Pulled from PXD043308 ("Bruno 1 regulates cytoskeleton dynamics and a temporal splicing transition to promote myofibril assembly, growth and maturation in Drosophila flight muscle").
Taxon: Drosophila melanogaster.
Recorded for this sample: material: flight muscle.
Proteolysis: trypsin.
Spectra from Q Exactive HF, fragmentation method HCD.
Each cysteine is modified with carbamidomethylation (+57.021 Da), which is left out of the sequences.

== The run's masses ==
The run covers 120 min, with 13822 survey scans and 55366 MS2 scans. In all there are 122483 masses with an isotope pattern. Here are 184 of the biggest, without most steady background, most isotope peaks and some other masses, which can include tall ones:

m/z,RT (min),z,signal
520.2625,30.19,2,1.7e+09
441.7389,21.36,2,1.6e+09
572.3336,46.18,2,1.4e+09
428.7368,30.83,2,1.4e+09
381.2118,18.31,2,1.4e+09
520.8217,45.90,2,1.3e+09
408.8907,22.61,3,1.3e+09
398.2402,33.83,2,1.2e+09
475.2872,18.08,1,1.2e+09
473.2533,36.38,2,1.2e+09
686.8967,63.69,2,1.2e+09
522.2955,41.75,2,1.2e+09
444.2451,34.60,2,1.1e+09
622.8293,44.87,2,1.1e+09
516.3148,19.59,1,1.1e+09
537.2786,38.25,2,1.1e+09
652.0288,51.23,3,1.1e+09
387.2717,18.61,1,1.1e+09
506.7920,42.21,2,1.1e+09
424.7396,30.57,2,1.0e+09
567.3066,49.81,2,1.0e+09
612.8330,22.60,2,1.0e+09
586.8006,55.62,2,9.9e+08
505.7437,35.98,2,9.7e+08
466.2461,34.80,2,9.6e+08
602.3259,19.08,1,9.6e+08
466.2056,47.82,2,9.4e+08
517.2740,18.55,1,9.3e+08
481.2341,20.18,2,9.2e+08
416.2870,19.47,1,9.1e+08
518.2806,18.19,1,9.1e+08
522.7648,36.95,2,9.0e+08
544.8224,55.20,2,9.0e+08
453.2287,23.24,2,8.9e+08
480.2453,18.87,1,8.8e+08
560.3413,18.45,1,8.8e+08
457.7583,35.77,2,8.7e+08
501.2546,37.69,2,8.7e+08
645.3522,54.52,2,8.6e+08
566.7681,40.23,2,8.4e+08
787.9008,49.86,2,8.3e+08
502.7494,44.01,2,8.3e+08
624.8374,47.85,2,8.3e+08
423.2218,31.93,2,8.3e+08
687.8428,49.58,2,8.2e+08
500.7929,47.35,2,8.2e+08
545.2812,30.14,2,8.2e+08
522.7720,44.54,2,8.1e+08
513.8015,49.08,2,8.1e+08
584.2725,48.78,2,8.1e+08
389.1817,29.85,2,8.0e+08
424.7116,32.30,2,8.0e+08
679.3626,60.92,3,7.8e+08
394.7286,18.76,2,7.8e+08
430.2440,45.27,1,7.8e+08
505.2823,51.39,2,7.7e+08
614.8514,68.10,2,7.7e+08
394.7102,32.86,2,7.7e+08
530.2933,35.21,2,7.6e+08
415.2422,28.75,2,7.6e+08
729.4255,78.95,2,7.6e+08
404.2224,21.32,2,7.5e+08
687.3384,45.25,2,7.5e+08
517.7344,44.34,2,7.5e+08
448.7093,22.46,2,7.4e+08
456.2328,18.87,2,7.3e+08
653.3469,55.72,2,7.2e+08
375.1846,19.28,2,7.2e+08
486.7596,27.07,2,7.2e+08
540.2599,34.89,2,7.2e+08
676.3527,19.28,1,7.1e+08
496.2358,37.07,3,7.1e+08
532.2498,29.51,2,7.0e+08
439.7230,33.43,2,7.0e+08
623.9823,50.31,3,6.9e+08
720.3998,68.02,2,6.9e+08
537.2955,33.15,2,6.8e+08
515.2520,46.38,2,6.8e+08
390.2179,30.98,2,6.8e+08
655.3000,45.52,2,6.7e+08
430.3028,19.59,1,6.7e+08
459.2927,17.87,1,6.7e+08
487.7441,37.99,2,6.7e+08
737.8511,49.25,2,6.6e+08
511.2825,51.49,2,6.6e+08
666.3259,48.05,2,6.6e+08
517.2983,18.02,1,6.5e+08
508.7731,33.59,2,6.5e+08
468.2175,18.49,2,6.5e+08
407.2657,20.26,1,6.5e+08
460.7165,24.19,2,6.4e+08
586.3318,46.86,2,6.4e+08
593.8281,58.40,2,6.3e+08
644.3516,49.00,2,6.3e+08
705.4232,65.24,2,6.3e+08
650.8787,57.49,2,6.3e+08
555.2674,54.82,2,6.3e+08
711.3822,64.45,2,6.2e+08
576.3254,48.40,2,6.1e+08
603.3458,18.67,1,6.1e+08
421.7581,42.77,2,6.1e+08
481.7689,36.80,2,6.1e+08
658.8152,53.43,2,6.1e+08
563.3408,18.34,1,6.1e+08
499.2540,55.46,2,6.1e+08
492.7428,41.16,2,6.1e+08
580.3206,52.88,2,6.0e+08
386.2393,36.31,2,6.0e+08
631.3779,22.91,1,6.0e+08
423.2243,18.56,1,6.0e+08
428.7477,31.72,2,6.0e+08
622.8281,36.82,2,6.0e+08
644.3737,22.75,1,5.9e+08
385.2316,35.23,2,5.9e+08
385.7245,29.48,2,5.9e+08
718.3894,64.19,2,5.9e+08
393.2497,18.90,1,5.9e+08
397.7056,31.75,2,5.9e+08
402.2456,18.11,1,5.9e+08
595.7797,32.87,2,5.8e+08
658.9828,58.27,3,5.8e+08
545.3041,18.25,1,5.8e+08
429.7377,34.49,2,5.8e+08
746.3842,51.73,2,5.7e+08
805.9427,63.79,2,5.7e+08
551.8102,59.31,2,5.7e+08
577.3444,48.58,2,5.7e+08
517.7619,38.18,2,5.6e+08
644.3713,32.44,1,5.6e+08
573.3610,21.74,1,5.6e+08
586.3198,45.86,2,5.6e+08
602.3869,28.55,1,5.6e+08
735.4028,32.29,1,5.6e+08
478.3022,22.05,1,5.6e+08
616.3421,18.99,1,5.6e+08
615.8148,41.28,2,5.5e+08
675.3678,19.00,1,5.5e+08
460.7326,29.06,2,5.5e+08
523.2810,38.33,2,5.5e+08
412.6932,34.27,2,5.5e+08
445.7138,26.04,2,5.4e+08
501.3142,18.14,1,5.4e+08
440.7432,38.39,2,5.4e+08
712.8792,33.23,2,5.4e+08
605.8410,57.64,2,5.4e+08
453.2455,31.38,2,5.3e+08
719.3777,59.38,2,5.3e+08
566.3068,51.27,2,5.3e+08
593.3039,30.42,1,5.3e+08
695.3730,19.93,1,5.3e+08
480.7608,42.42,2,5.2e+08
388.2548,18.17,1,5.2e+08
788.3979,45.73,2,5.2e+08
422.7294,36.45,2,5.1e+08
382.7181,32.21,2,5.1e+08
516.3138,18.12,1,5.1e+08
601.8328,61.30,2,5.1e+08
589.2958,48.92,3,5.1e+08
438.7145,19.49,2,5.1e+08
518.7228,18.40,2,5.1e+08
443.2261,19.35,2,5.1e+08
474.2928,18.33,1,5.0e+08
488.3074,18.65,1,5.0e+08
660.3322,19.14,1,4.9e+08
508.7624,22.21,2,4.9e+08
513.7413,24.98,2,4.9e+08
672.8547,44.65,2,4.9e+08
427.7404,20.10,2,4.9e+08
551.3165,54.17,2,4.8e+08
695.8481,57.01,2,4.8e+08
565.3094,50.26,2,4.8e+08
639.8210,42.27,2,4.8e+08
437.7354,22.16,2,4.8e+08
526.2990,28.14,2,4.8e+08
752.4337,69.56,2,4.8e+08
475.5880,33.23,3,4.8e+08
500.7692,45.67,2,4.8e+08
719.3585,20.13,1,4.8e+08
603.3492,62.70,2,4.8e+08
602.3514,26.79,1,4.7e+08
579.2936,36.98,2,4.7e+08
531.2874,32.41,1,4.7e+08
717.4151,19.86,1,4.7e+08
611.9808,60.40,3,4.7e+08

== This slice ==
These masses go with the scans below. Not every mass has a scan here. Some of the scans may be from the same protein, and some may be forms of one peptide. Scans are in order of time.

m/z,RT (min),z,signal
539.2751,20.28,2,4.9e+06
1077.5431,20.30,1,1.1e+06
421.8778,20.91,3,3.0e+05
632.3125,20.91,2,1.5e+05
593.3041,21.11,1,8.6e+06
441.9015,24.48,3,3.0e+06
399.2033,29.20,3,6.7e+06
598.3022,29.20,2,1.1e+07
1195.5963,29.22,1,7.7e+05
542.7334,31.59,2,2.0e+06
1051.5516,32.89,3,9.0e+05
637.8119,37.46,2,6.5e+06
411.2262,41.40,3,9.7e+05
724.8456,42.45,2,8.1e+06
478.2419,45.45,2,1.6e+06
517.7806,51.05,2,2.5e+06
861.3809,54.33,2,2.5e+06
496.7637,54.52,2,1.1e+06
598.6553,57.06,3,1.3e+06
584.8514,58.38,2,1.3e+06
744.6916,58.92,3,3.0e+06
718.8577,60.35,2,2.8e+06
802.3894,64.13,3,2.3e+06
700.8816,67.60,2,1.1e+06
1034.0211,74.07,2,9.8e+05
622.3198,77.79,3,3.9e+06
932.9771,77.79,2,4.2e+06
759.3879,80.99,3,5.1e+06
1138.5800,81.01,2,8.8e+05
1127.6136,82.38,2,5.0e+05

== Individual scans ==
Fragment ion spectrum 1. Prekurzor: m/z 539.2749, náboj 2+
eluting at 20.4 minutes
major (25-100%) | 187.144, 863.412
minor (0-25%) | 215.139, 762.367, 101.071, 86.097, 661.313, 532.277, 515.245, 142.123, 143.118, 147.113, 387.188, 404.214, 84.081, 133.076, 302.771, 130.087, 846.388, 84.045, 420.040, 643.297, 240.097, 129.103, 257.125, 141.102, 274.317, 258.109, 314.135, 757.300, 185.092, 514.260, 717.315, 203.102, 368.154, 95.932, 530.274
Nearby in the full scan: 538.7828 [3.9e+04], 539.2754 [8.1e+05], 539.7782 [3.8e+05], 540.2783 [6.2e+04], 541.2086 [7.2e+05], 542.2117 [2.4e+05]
Best candidate: TITTEQQEK
Chance of being right: 0.99
Marked peaks: {"E-H2O immonium": 84.045, "K-NH3 immonium": 84.081, "L/I immonium": 86.097, "Q immonium": 101.071, "y1-H2O": 129.103, "y1-NH3": 130.087, "y1": 147.113, "TT-H2O internal": 185.092, "a2": 187.144, "TT internal": 203.102, "b2": 215.139, "EQ-H2O internal": 240.097, "QQ internal": 257.125, "EQ internal": 258.109, "y3-NH3": 387.188, "y3": 404.214, "y4-H2O": 514.260, "y4-NH3": 515.245, "p-H2O^2": 530.274, "y4": 532.277, "y5": 661.313, "y6": 762.367, "y7-NH3": 846.388, "y7": 863.412}

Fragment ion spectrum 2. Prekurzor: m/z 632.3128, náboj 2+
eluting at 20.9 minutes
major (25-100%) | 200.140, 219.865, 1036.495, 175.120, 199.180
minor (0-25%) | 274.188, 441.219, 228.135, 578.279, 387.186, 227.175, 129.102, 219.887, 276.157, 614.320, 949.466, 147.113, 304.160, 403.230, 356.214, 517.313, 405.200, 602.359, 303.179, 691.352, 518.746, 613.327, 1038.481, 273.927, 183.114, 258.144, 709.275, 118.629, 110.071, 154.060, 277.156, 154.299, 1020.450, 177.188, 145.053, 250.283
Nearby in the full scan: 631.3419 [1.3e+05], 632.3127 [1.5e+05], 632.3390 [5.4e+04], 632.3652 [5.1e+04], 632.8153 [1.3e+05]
Best candidate: NISGNSLHHER
Chance of being right: 0.99
Marked peaks: {"H immonium": 110.071, "y1": 175.120, "a2": 200.140, "b2": 228.135, "ISG internal": 258.144, "y2": 304.160, "y3": 441.219, "y9^2": 518.746, "y4": 578.279, "y5": 691.352, "y8": 949.466, "y9": 1036.495}

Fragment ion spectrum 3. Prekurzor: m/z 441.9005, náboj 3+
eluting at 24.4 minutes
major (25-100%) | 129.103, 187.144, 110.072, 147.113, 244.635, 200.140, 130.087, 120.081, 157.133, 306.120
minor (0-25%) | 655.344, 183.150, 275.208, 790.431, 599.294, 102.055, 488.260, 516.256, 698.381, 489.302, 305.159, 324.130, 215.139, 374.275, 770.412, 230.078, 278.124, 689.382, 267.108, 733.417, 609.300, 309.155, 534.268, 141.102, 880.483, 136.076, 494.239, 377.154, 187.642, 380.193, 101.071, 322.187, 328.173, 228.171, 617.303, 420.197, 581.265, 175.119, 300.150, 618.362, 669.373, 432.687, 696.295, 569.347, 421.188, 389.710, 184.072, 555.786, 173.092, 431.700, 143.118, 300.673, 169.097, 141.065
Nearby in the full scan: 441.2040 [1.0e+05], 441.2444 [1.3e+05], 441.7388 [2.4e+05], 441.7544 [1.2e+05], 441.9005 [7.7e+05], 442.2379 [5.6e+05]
Best candidate: EGHPITAEDVKK
Chance of being right: 0.99
Marked peaks: {"a1": 102.055, "H immonium": 110.072, "y1-H2O": 129.103, "y1-NH3": 130.087, "y1": 147.113, "y3^2": 187.642, "y2": 275.208, "y5-H2O^2": 300.673, "b3-H2O": 306.120, "b6-H2O^2": 309.155, "b3": 324.130, "y3": 374.275, "y4": 489.302, "b5-H2O": 516.256, "b5": 534.268, "b6-H2O": 617.303, "y6": 689.382, "y7": 790.431}

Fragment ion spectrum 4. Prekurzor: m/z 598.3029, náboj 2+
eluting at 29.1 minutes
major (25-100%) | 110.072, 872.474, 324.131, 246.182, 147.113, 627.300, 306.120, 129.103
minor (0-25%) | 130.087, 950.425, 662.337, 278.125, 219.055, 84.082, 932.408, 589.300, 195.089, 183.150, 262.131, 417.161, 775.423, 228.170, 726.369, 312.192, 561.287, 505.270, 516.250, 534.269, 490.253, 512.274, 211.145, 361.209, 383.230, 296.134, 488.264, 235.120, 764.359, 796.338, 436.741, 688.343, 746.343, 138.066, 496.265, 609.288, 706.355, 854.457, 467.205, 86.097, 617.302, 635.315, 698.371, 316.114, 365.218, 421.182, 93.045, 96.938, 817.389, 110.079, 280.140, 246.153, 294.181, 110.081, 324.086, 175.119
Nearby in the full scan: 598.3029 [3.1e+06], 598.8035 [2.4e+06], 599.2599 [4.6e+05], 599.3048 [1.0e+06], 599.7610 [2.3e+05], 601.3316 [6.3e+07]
Against scan 3, the neutral mass is about 128.09 Da lighter. Recurring here: scan 3's b3, b5 and y1. Moved by the same mass: that scan's y3 to 246.182 (y2 here), y4 to 361.209 (y3 here), y6 to 561.287 (y5 here), y7 to 662.337 (y6 here).
Best candidate: EGHPITAEDVK
Chance of being right: 0.99
Marked peaks: {"K-NH3 immonium": 84.082, "L/I immonium": 86.097, "H immonium": 110.072, "y1-H2O": 129.103, "y1-NH3": 130.087, "y1": 147.113, "PI-CO internal": 183.150, "GH internal": 195.089, "PI internal": 211.145, "y2-H2O": 228.170, "HP internal": 235.120, "y2": 246.182, "PIT-H2O internal": 294.181, "a3": 296.134, "b3-H2O": 306.120, "PIT internal": 312.192, "AED internal": 316.114, "b3": 324.131, "y3": 361.209, "PITA internal": 383.230, "TAED internal": 417.161, "b4": 421.182, "y8^2": 436.741, "y4": 490.253, "y9-H2O^2": 496.265, "y9^2": 505.270, "PITAE internal": 512.274, "b5": 534.269, "y5": 561.287, "p-H2O^2": 589.300, "b6-H2O": 617.302, "PITAED internal": 627.300, "b6": 635.315, "y6": 662.337, "b7-H2O": 688.343, "b7": 706.355, "y7": 775.423, "b8-H2O": 817.389, "y8-H2O": 854.457, "y8": 872.474, "b9-H2O": 932.408, "b9": 950.425}

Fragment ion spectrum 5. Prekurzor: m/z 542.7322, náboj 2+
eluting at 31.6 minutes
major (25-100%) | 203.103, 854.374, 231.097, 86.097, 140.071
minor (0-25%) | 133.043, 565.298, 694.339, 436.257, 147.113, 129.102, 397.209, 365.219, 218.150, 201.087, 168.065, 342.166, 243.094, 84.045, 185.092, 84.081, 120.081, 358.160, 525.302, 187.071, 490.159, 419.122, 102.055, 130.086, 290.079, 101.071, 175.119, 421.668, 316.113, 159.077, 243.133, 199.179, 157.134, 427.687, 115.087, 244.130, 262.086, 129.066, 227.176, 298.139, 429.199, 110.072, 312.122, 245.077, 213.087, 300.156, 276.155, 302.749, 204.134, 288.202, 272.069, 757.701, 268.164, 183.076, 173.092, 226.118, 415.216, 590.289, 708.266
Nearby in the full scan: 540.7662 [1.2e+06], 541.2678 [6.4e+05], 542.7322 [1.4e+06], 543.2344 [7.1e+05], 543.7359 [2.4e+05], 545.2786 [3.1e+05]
Best candidate: TECEEAFAK
Chance of being right: 0.99
Marked peaks: {"E-H2O immonium": 84.045, "K-NH3 immonium": 84.081, "E immonium": 102.055, "F immonium": 120.081, "y1-H2O": 129.102, "y1-NH3": 130.086, "C(cam) immonium": 133.043, "y1": 147.113, "EA-CO internal": 173.092, "EA-H2O internal": 183.076, "EA internal": 201.087, "a2": 203.103, "b2-H2O": 213.087, "y2": 218.150, "b2": 231.097, "EC-CO internal": 262.086, "EC-H2O internal": 272.069, "EC internal": 290.079, "y3": 365.219, "ECE internal": 419.122, "y7^2": 427.687, "y4": 436.257, "CEEA internal": 490.159, "y5": 565.298, "y6": 694.339, "y7": 854.374}

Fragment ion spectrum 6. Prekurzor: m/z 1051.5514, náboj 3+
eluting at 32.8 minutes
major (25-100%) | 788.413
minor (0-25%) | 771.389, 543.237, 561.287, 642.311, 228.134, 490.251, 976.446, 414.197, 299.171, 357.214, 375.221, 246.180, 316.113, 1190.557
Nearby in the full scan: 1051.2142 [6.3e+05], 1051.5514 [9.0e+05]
Best candidate: unknown

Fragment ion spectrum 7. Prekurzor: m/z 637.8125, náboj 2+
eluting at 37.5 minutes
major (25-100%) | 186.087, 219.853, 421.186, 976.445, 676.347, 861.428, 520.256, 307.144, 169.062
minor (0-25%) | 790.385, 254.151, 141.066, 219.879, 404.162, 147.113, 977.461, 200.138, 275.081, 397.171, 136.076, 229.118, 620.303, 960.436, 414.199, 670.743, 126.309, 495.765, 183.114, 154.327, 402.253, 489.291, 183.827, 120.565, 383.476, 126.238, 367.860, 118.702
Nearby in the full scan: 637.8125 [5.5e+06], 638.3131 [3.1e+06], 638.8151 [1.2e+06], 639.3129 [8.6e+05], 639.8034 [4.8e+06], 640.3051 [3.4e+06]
Best candidate: ANIDANGVVNCK
Chance of being right: 0.99
Marked peaks: {"y1": 147.113, "b2-NH3": 169.062, "b2": 186.087, "ID internal": 229.118, "NC internal": 275.081, "y2": 307.144, "b4-NH3": 397.171, "y3-NH3": 404.162, "b4": 414.199, "y3": 421.186, "y4": 520.256, "y6": 676.347, "y7": 790.385, "y8": 861.428, "y9": 976.445}

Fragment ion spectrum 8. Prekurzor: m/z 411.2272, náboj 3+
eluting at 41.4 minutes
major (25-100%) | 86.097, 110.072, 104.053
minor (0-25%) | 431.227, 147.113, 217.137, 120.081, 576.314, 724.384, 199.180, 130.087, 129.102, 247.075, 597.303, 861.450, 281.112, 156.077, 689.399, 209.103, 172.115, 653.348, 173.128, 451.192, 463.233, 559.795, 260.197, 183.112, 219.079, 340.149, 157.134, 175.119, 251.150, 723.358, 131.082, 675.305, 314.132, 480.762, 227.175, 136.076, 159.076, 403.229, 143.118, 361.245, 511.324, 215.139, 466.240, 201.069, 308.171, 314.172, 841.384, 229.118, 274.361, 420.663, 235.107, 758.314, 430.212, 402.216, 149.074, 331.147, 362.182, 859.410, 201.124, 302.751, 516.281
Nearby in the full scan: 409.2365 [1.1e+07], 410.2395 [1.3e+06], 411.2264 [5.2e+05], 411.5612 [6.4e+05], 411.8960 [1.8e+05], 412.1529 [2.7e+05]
Best candidate: LSAVHAYETLK
Chance of being right: 0.99
Marked peaks: {"L/I immonium": 86.097, "H immonium": 110.072, "y1-H2O": 129.102, "y1-NH3": 130.087, "SA-CO internal": 131.082, "Y immonium": 136.076, "y1": 147.113, "SA internal": 159.076, "a2": 173.128, "b2-H2O": 183.112, "b2": 201.124, "HA internal": 209.103, "TL internal": 215.139, "AY internal": 235.107, "y2": 260.197, "AVH internal": 308.171, "y3": 361.245, "y7^2": 431.227, "y8^2": 480.762, "y9^2": 516.281, "y10^2": 559.795, "y5": 653.348, "y6": 724.384, "y7": 861.450}

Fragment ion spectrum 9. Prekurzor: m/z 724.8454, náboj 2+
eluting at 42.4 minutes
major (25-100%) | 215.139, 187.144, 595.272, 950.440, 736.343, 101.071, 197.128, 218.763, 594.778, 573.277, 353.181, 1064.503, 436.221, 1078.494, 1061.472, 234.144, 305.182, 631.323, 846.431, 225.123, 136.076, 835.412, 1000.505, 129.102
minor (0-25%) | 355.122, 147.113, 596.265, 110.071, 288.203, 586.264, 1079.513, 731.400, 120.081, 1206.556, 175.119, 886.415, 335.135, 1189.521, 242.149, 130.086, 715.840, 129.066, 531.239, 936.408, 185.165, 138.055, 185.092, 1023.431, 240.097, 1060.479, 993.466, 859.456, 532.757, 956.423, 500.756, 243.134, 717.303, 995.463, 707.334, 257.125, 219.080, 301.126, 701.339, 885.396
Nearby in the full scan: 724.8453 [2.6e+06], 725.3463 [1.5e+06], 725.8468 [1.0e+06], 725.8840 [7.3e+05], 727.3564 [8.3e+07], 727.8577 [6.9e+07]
Best candidate: no confident match

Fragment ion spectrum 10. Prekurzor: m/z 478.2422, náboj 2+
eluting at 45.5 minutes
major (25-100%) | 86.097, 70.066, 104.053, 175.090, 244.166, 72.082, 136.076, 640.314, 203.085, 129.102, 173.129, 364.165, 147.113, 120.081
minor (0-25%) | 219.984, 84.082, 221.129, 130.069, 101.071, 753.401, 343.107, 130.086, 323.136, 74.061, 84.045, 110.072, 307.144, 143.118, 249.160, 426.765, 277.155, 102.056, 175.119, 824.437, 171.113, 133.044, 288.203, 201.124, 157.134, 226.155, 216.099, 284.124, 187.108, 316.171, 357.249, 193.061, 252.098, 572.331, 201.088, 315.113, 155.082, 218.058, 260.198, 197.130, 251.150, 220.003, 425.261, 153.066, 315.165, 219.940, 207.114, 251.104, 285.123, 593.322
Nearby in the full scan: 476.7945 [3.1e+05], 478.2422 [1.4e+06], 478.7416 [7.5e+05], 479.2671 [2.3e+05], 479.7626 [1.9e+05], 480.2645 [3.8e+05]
Best candidate: MAIYLGCK
Chance of being right: 0.99
Marked peaks: {"K-NH3 immonium": 84.082, "L/I immonium": 86.097, "M immonium": 104.053, "y1-H2O": 129.102, "y1-NH3": 130.086, "C(cam) immonium": 133.044, "Y immonium": 136.076, "LG-CO internal": 143.118, "y1": 147.113, "LG internal": 171.113, "a2": 175.090, "b2": 203.085, "GC internal": 218.058, "IY-CO internal": 249.160, "IY internal": 277.155, "y2": 307.144, "b3": 316.171, "y3": 364.165, "y5": 640.314, "y6": 753.401, "y7": 824.437}

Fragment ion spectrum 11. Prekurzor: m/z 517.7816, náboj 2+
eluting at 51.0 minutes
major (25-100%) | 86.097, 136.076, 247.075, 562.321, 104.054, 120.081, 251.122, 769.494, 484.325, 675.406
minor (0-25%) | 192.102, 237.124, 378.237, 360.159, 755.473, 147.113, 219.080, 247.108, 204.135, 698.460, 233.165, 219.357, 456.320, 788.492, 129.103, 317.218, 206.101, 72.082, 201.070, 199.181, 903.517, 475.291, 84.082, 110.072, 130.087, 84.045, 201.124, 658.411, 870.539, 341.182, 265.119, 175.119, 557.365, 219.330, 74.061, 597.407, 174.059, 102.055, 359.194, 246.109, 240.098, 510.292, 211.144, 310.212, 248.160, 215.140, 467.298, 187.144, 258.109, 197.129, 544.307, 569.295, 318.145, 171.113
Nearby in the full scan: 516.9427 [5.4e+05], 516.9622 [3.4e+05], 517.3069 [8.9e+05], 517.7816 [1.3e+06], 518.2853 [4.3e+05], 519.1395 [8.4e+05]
Best candidate: MDIISGTLGK
Chance of being right: 0.99
Marked peaks: {"T immonium": 74.061, "K-NH3 immonium": 84.082, "L/I immonium": 86.097, "M immonium": 104.054, "y1-H2O": 129.103, "y1-NH3": 130.087, "y1": 147.113, "LG internal": 171.113, "TL-CO internal": 187.144, "TL-H2O internal": 197.129, "IS internal": 201.124, "y2": 204.135, "TL internal": 215.140, "a2": 219.080, "SGT internal": 246.109, "b2": 247.075, "y3": 317.218, "ISGT internal": 359.194, "b3": 360.159, "y5": 475.291, "y6-H2O": 544.307, "y6": 562.321, "y7": 675.406, "y8": 788.492, "y9": 903.517}

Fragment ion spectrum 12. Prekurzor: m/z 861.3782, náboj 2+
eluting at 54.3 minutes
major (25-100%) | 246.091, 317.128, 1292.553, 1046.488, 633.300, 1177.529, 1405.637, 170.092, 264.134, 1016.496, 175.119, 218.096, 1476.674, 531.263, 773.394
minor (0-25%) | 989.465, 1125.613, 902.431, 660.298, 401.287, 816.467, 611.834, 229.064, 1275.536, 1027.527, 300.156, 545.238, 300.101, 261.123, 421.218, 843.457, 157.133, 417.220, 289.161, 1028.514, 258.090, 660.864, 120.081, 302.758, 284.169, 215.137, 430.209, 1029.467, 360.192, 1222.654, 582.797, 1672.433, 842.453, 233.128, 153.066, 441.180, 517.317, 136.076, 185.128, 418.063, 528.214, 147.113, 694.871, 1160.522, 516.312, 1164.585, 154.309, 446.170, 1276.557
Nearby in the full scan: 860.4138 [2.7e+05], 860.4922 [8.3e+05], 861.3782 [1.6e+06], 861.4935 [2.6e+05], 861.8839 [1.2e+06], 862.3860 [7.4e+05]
Best candidate: NMALDMGSELENQNR
Chance of being right: 0.90
Marked peaks: {"AL-CO internal": 157.133, "y1": 175.119, "AL internal": 185.128, "a2": 218.096, "b2-NH3": 229.064, "b2": 246.091, "y2": 289.161, "b3-NH3": 300.101, "ALD internal": 300.156, "b3": 317.128, "y3": 417.220, "b4": 430.209, "b5-NH3": 528.214, "y4": 531.263, "b5": 545.238, "y6": 773.394, "y7": 902.431, "y8": 989.465, "y9-NH3": 1029.467, "y9": 1046.488, "y10": 1177.529, "y11-NH3": 1275.536, "y11": 1292.553, "y12": 1405.637, "y13": 1476.674}

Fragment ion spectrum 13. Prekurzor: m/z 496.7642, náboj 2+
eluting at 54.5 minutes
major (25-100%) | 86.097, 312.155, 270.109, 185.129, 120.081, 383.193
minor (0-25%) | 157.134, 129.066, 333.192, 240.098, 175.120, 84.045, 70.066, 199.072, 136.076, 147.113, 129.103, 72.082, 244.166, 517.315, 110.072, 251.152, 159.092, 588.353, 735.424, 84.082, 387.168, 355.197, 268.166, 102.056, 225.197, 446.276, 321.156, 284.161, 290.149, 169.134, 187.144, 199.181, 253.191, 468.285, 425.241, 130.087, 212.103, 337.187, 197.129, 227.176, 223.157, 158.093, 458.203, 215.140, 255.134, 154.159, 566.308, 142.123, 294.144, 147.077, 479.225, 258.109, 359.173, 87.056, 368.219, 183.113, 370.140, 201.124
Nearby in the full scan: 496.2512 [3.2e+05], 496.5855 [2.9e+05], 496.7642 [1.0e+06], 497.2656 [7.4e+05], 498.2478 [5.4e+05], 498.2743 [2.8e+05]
Best candidate: EQFAALWK
Chance of being right: 0.99
Marked peaks: {"E-H2O immonium": 84.045, "K-NH3 immonium": 84.082, "L/I immonium": 86.097, "a1": 102.056, "F immonium": 120.081, "y1-H2O": 129.103, "y1-NH3": 130.087, "y1": 147.113, "W immonium": 159.092, "b2-H2O": 240.098, "b2": 258.109, "FAA internal": 290.149, "y2": 333.192, "y6^2": 368.219, "b3-H2O": 387.168, "y3": 446.276, "b4-H2O": 458.203, "y4": 517.315, "y5": 588.353, "y6": 735.424}

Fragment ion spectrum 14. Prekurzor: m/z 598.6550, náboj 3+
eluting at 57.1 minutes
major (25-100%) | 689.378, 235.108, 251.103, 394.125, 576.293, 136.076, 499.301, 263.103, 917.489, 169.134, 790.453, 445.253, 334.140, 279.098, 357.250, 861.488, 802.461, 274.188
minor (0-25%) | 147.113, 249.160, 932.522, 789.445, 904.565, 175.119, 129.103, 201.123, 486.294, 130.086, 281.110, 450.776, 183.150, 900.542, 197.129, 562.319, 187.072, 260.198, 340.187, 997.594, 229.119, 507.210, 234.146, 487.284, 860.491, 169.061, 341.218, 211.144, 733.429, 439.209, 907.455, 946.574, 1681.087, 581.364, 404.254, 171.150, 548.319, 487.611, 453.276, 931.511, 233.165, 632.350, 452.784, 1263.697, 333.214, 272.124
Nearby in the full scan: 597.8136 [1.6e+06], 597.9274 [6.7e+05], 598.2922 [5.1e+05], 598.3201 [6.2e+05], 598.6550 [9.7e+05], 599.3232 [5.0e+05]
Best candidate: EGFPVEETPSHIIPIK as its M+1 isotope
Chance of being right: 0.90
Marked peaks: {"y1-H2O": 129.103, "y1-NH3": 130.086, "y1": 147.113, "b2-H2O": 169.061, "b2": 187.072, "y2": 260.198, "b3": 334.140, "y3": 357.250, "y8^2": 452.784, "y11^2": 632.350, "y8": 904.565, "y11": 1263.697}

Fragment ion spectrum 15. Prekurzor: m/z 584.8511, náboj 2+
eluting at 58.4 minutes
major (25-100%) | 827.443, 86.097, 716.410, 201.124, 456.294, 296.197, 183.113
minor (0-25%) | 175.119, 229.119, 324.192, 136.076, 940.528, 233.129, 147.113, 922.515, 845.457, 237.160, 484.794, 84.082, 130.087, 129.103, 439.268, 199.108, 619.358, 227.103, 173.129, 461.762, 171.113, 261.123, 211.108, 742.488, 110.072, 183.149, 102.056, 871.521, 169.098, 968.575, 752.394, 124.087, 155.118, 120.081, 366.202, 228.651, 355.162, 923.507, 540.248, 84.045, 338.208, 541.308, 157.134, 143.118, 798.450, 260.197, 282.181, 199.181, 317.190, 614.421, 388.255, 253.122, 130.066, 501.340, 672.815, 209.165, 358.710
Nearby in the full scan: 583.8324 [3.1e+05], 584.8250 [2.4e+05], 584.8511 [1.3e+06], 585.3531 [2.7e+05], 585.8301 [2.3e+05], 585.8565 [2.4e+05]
Best candidate: LSPEQLIQIK
Chance of being right: 0.99
Marked peaks: {"E-H2O immonium": 84.045, "K-NH3 immonium": 84.082, "L/I immonium": 86.097, "E immonium": 102.056, "y1-H2O": 129.103, "y1-NH3": 130.087, "y1": 147.113, "a2": 173.129, "b2-H2O": 183.113, "b2": 201.124, "y2": 260.197, "PEQ internal": 355.162, "y3": 388.255, "y8^2": 484.794, "y4": 501.340, "y5": 614.421, "y6": 742.488, "y7": 871.521, "y8": 968.575}

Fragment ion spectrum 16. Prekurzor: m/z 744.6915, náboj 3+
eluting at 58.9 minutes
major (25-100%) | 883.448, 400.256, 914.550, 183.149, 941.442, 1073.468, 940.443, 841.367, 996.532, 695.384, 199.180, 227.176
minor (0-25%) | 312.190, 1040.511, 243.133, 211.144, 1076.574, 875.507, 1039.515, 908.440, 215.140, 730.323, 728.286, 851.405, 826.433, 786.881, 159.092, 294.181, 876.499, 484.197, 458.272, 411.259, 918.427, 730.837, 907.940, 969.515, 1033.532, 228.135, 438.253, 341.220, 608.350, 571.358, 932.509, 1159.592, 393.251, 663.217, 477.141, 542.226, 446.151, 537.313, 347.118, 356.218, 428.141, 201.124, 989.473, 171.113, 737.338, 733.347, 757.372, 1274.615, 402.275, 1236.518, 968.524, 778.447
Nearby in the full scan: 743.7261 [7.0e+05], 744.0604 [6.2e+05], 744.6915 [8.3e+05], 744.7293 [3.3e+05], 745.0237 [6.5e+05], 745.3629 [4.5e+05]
Best candidate: PITVWCSNDYLGMSAHPGVK
Chance of being right: 0.99
Marked peaks: {"W immonium": 159.092, "LG internal": 171.113, "a2": 183.149, "TV internal": 201.124, "b2": 211.144, "IT internal": 215.140, "b3-H2O": 294.181, "b3": 312.190, "WC internal": 347.118, "b4-H2O": 393.251, "y4": 400.256, "b4": 411.259, "CSND internal": 477.141, "y5": 537.313, "y6": 608.350, "y7": 695.384, "b6": 757.372, "y8": 826.433, "y9": 883.448, "b8-H2O": 940.443, "b8-H2O M+1": 941.442, "y10": 996.532, "b9": 1073.468, "y11": 1159.592, "b10": 1236.518, "y12": 1274.615}

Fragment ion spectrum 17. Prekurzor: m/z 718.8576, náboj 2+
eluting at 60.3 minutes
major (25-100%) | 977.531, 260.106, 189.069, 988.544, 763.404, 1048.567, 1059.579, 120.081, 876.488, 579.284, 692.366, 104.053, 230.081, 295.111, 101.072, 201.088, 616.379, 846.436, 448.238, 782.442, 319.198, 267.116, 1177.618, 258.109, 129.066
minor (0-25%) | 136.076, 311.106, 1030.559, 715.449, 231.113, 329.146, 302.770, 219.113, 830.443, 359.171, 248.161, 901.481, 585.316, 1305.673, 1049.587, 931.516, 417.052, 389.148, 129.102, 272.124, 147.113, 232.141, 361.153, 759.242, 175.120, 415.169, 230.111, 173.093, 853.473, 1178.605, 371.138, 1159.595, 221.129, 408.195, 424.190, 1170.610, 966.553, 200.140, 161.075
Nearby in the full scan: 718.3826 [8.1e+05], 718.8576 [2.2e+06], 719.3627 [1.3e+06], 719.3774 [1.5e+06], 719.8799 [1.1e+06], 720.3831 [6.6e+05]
Best candidate: MGAEATLALMEATK
Chance of being right: 0.99
Marked peaks: {"GA-CO internal": 101.072, "M immonium": 104.053, "GA internal": 129.066, "y1-H2O": 129.102, "y1": 147.113, "a2": 161.075, "AT internal": 173.093, "b2": 189.069, "AE internal": 201.088, "y2": 248.161, "GAE internal": 258.109, "b3": 260.106, "AEA internal": 272.124, "y3": 319.198, "GAEA internal": 329.146, "a4": 361.153, "b4-H2O": 371.138, "b4": 389.148, "y4": 448.238, "y5": 579.284, "y6": 692.366, "y7": 763.404, "y8": 876.488, "y9": 977.531, "y10-H2O": 1030.559, "y10": 1048.567, "y11-H2O": 1159.595, "y11": 1177.618, "y13": 1305.673}

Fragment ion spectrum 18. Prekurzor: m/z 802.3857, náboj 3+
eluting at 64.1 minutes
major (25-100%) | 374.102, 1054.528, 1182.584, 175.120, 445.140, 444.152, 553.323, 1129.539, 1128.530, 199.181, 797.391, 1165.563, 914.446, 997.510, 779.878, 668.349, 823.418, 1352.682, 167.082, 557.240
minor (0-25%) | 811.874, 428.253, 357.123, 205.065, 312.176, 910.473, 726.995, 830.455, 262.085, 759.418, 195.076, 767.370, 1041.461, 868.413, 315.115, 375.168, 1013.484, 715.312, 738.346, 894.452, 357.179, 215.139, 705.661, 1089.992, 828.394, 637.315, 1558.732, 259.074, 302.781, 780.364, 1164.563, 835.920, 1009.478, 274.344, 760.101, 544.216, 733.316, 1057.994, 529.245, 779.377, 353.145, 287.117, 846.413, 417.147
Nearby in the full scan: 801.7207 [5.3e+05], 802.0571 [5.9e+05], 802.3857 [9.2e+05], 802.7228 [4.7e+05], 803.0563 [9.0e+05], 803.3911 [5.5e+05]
Best candidate: LLPGCEIFSDAGNHASMIM(+15.99)GIR
Chance of being right: 0.50
Close rivals: LLPGCEIFSDAGNHASM(+15.99)IMGIR (0.40)
Too few site-determining ions to place the modification firmly.
Marked peaks (first sequence): {"y1": 175.120, "a2": 199.181, "y12^2": 637.315, "y20^3": 726.995, "y14^2": 738.346, "y7-CH4SO": 759.418, "y15-CH4SO^2": 779.878, "y15^2": 811.874, "y7": 823.418, "y8-CH4SO": 830.455, "y16^2": 868.413, "y8": 894.452, "y9-H2O": 1013.484, "y19^2": 1041.461, "y20-CH4SO^2": 1057.994, "y20^2": 1089.992, "y10-NH3": 1128.530, "y10-NH3 M+1": 1129.539}
Probable co-eluting peptide: QM(+15.99)DAVTAIGM(+15.99)GLQGSLEDQLHR, charge 3, m/z 801.39; its peaks: y2 312.176, y4 553.323, y5 668.349, b7 733.316, y6 797.391, y7 910.473, y8 997.510, y9 1054.528, y10 1182.584

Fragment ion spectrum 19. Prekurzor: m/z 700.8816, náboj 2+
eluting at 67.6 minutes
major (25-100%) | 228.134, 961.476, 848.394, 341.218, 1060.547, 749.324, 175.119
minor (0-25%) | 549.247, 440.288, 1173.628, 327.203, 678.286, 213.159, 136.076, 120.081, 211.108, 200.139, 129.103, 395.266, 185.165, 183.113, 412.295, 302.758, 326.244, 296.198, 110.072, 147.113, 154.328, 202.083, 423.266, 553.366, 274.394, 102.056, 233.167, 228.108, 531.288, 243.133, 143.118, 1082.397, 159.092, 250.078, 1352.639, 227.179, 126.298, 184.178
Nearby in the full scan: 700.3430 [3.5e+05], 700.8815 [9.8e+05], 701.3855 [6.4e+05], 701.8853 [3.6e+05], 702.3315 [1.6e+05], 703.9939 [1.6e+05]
Best candidate: LNIVIVAEGAMDR
Chance of being right: 0.99
Marked peaks: {"E immonium": 102.056, "y1": 175.119, "IV-CO internal": 185.165, "a2": 200.139, "b2-NH3": 211.108, "IV internal": 213.159, "b2": 228.134, "IVI internal": 326.244, "NIV internal": 327.203, "b3": 341.218, "a4": 412.295, "b4": 440.288, "y5": 549.247, "b5": 553.366, "y6": 678.286, "y7": 749.324, "y8": 848.394, "y9": 961.476, "y10": 1060.547, "y11": 1173.628}

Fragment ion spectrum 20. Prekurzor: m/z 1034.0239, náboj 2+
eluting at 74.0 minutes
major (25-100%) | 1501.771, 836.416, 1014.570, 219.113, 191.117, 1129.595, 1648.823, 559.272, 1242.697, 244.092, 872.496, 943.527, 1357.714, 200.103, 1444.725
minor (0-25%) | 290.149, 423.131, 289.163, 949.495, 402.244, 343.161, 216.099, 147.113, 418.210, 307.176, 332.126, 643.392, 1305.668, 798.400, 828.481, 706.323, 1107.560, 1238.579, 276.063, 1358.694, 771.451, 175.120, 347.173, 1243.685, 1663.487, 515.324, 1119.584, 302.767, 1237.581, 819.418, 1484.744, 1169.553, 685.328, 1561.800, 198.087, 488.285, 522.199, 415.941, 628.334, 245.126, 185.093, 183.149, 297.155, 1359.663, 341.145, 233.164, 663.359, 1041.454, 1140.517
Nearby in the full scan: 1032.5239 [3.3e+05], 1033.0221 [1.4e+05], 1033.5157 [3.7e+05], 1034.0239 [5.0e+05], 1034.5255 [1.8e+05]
Best candidate: no reliable match

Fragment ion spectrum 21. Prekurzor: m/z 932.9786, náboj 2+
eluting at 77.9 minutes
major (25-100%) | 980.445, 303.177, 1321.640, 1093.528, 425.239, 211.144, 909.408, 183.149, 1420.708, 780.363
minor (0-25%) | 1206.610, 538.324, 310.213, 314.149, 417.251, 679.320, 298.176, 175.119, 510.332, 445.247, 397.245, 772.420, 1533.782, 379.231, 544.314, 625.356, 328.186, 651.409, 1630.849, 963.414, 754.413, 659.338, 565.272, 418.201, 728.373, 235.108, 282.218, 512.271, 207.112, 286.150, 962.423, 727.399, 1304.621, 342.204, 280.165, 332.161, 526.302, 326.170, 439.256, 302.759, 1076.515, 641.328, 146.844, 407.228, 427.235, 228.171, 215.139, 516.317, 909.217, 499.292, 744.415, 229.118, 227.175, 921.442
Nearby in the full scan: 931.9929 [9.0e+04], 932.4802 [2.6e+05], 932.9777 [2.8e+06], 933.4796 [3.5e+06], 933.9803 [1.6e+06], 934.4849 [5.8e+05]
Best candidate: FSPLVDLIAETNFDQR
Chance of being right: 0.99
Marked peaks: {"y1": 175.119, "PL-CO internal": 183.149, "a2": 207.112, "PL internal": 211.144, "LI internal": 227.175, "DL internal": 229.118, "b2": 235.108, "SPL-H2O internal": 280.165, "y2-NH3": 286.150, "SPL internal": 298.176, "y2": 303.177, "PLV internal": 310.213, "b3-H2O": 314.149, "LVD internal": 328.186, "b3": 332.161, "DLI internal": 342.204, "SPLV internal": 397.245, "a4": 417.251, "y3": 418.201, "PLVD internal": 425.239, "b4-H2O": 427.235, "b4": 445.247, "a5": 516.317, "b5-H2O": 526.302, "PLVDL internal": 538.324, "b5": 544.314, "y4": 565.272, "b6-H2O": 641.328, "PLVDLI internal": 651.409, "b6": 659.338, "y5": 679.320, "b7-H2O": 754.413, "b7": 772.420, "y6": 780.363, "y7": 909.408, "y8-H2O": 962.423, "y8-NH3": 963.414, "y8": 980.445, "y9": 1093.528, "y10": 1206.610, "y11-NH3": 1304.621, "y11": 1321.640, "y12": 1420.708, "y13": 1533.782, "y14": 1630.849}

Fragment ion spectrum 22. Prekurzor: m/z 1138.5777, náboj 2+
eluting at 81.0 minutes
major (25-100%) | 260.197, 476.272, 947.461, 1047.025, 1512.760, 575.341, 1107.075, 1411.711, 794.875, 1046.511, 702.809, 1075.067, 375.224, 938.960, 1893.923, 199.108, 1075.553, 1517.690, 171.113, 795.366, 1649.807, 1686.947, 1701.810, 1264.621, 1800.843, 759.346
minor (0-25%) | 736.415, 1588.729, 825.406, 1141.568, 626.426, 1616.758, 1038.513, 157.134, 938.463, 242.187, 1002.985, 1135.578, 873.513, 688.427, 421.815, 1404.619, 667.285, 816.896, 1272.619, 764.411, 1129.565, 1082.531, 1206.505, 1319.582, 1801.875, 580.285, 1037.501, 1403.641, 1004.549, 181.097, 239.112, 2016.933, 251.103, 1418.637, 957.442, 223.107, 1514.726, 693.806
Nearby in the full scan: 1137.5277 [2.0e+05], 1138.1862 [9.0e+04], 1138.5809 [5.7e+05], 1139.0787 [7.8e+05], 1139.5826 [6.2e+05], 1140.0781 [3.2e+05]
Best candidate: LAPTPFHTFEMMNALVTDLK
Chance of being right: 0.99
Marked peaks: {"a2": 157.134, "PT-CO internal": 171.113, "PT-H2O internal": 181.097, "PT internal": 199.108, "HT internal": 239.112, "y2-H2O": 242.187, "y2": 260.197, "y3": 375.224, "y4": 476.272, "y5": 575.341, "PTPFH internal": 580.285, "y6": 688.427, "a7": 736.415, "b13^2": 759.346, "b7": 764.411, "b14^2": 794.875, "y14-NH3^2": 816.896, "y14^2": 825.406, "y8": 873.513, "y16-H2O^2": 938.463, "y16-NH3^2": 938.960, "y16^2": 947.461, "y9": 1004.549, "y18-H2O^2": 1037.501, "y18^2": 1046.511, "p-H2O^2": 1129.565, "y10": 1135.578, "b10": 1141.568, "y11": 1264.621, "b11": 1272.619, "b12": 1403.641, "y12": 1411.711, "y13": 1512.760, "b13": 1517.690, "b14": 1588.729, "y14": 1649.807, "b15": 1701.810, "y16": 1893.923, "b18": 2016.933}

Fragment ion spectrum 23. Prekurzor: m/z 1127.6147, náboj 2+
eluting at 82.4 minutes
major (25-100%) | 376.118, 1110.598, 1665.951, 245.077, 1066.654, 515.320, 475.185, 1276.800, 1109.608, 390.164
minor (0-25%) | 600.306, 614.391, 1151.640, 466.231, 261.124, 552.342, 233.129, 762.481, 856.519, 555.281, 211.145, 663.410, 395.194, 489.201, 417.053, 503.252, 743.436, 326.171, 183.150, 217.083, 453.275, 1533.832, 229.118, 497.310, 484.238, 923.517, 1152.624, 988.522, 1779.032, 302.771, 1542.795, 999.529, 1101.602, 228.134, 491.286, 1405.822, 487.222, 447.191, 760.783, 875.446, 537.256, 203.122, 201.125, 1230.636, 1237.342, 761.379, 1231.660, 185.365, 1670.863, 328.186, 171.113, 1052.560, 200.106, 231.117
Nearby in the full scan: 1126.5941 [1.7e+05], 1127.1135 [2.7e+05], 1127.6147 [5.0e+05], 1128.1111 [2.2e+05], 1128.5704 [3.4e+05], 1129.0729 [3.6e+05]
Best candidate: DEMVLPYEPIPIIEVPTLGK as its M+1 isotope
Chance of being right: 0.99
Marked peaks: {"LG internal": 171.113, "LP-CO internal": 183.150, "EV-CO internal": 201.125, "MV-CO internal": 203.122, "LP internal": 211.145, "a2": 217.083, "EV internal": 229.118, "MV internal": 231.117, "PY-CO internal": 233.129, "b2": 245.077, "PY internal": 261.124, "EVP internal": 326.171, "b3": 376.118, "PYE internal": 390.164, "a4": 447.191, "PIIE internal": 453.275, "b4": 475.185, "PYEP internal": 487.222, "y5-H2O": 497.310, "LPYE internal": 503.252, "y5": 515.320, "PIIEV internal": 552.342, "PYEPI internal": 600.306, "y6": 614.391, "PIPIIE internal": 663.410, "y7": 743.436, "y8": 856.519, "y10": 1066.654, "y12": 1276.800, "y13": 1405.822, "y15": 1665.951, "y16": 1779.032}

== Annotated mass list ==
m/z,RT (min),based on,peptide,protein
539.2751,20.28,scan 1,TITTEQQEK,Pfk
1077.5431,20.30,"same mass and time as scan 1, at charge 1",TITTEQQEK,Pfk
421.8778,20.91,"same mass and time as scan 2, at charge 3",NISGNSLHHER,Alas
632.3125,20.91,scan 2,NISGNSLHHER,Alas
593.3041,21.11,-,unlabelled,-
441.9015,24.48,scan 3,EGHPITAEDVKK,Pfk
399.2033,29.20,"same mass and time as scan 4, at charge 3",EGHPITAEDVK,Pfk
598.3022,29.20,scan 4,EGHPITAEDVK,Pfk
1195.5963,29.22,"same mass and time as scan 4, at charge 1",EGHPITAEDVK,Pfk
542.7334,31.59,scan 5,TECEEAFAK,Scp2
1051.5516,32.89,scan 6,unlabelled,-
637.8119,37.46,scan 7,ANIDANGVVNCK,Pfk
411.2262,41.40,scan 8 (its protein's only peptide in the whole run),LSAVHAYETLK,LeuRS (rests on one peptide)
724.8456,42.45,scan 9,unlabelled,-
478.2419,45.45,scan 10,MAIYLGCK,Pfk
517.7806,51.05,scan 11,MDIISGTLGK,Alas
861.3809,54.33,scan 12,NMALDMGSELENQNR,Snap25
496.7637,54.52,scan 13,EQFAALWK,Scp2
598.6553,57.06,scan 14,EGFPVEETPSHIIPIK as its M+1 isotope,Alas
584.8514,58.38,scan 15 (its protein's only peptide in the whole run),LSPEQLIQIK,Pfdn5 (rests on one peptide)
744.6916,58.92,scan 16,PITVWCSNDYLGMSAHPGVK,Alas
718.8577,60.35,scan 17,MGAEATLALMEATK,Pfk
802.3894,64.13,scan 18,LLPGCEIFSDAGNHASMIM(+15.99)GIR (site uncertain),Alas
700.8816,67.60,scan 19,LNIVIVAEGAMDR,Pfk
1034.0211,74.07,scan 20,unlabelled,-
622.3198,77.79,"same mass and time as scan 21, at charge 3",FSPLVDLIAETNFDQR,Pfk
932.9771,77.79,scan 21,FSPLVDLIAETNFDQR,Pfk
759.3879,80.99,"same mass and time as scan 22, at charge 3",LAPTPFHTFEMMNALVTDLK,Alas
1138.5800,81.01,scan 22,LAPTPFHTFEMMNALVTDLK,Alas
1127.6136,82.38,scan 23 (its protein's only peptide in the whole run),DEMVLPYEPIPIIEVPTLGK as its M+1 isotope,LeuRS (rests on one peptide)

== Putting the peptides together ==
- Scans 1, 3, 4, 7, 10, 17, 19 and 21: 8 peptides of ATP-dependent 6-phosphofructokinase (Pfk, P52034). These scans cover residues 42-49, 146-154, 259-283, 318-331, 702-713 and 730-745 of its 788 residues.
- Scans 2, 11, 14, 16, 18 and 22: 6 peptides of 5-aminolevulinate synthase (Alas, Q8T4G6). These scans cover residues 140-159, 178-188, 222-243, 332-341, 414-429 and 468-487 of its 539 residues.
- Scans 5 and 13: 2 peptides of Calcium-binding protein (Scp2, O16158). These scans cover residues 137-145 and 156-163 of its 184 residues.
- Scans 8 and 23: 2 peptides of leucine--tRNA ligase (LeuRS, Q8MRF8). These scans cover residues 420-450 of its 1182 residues.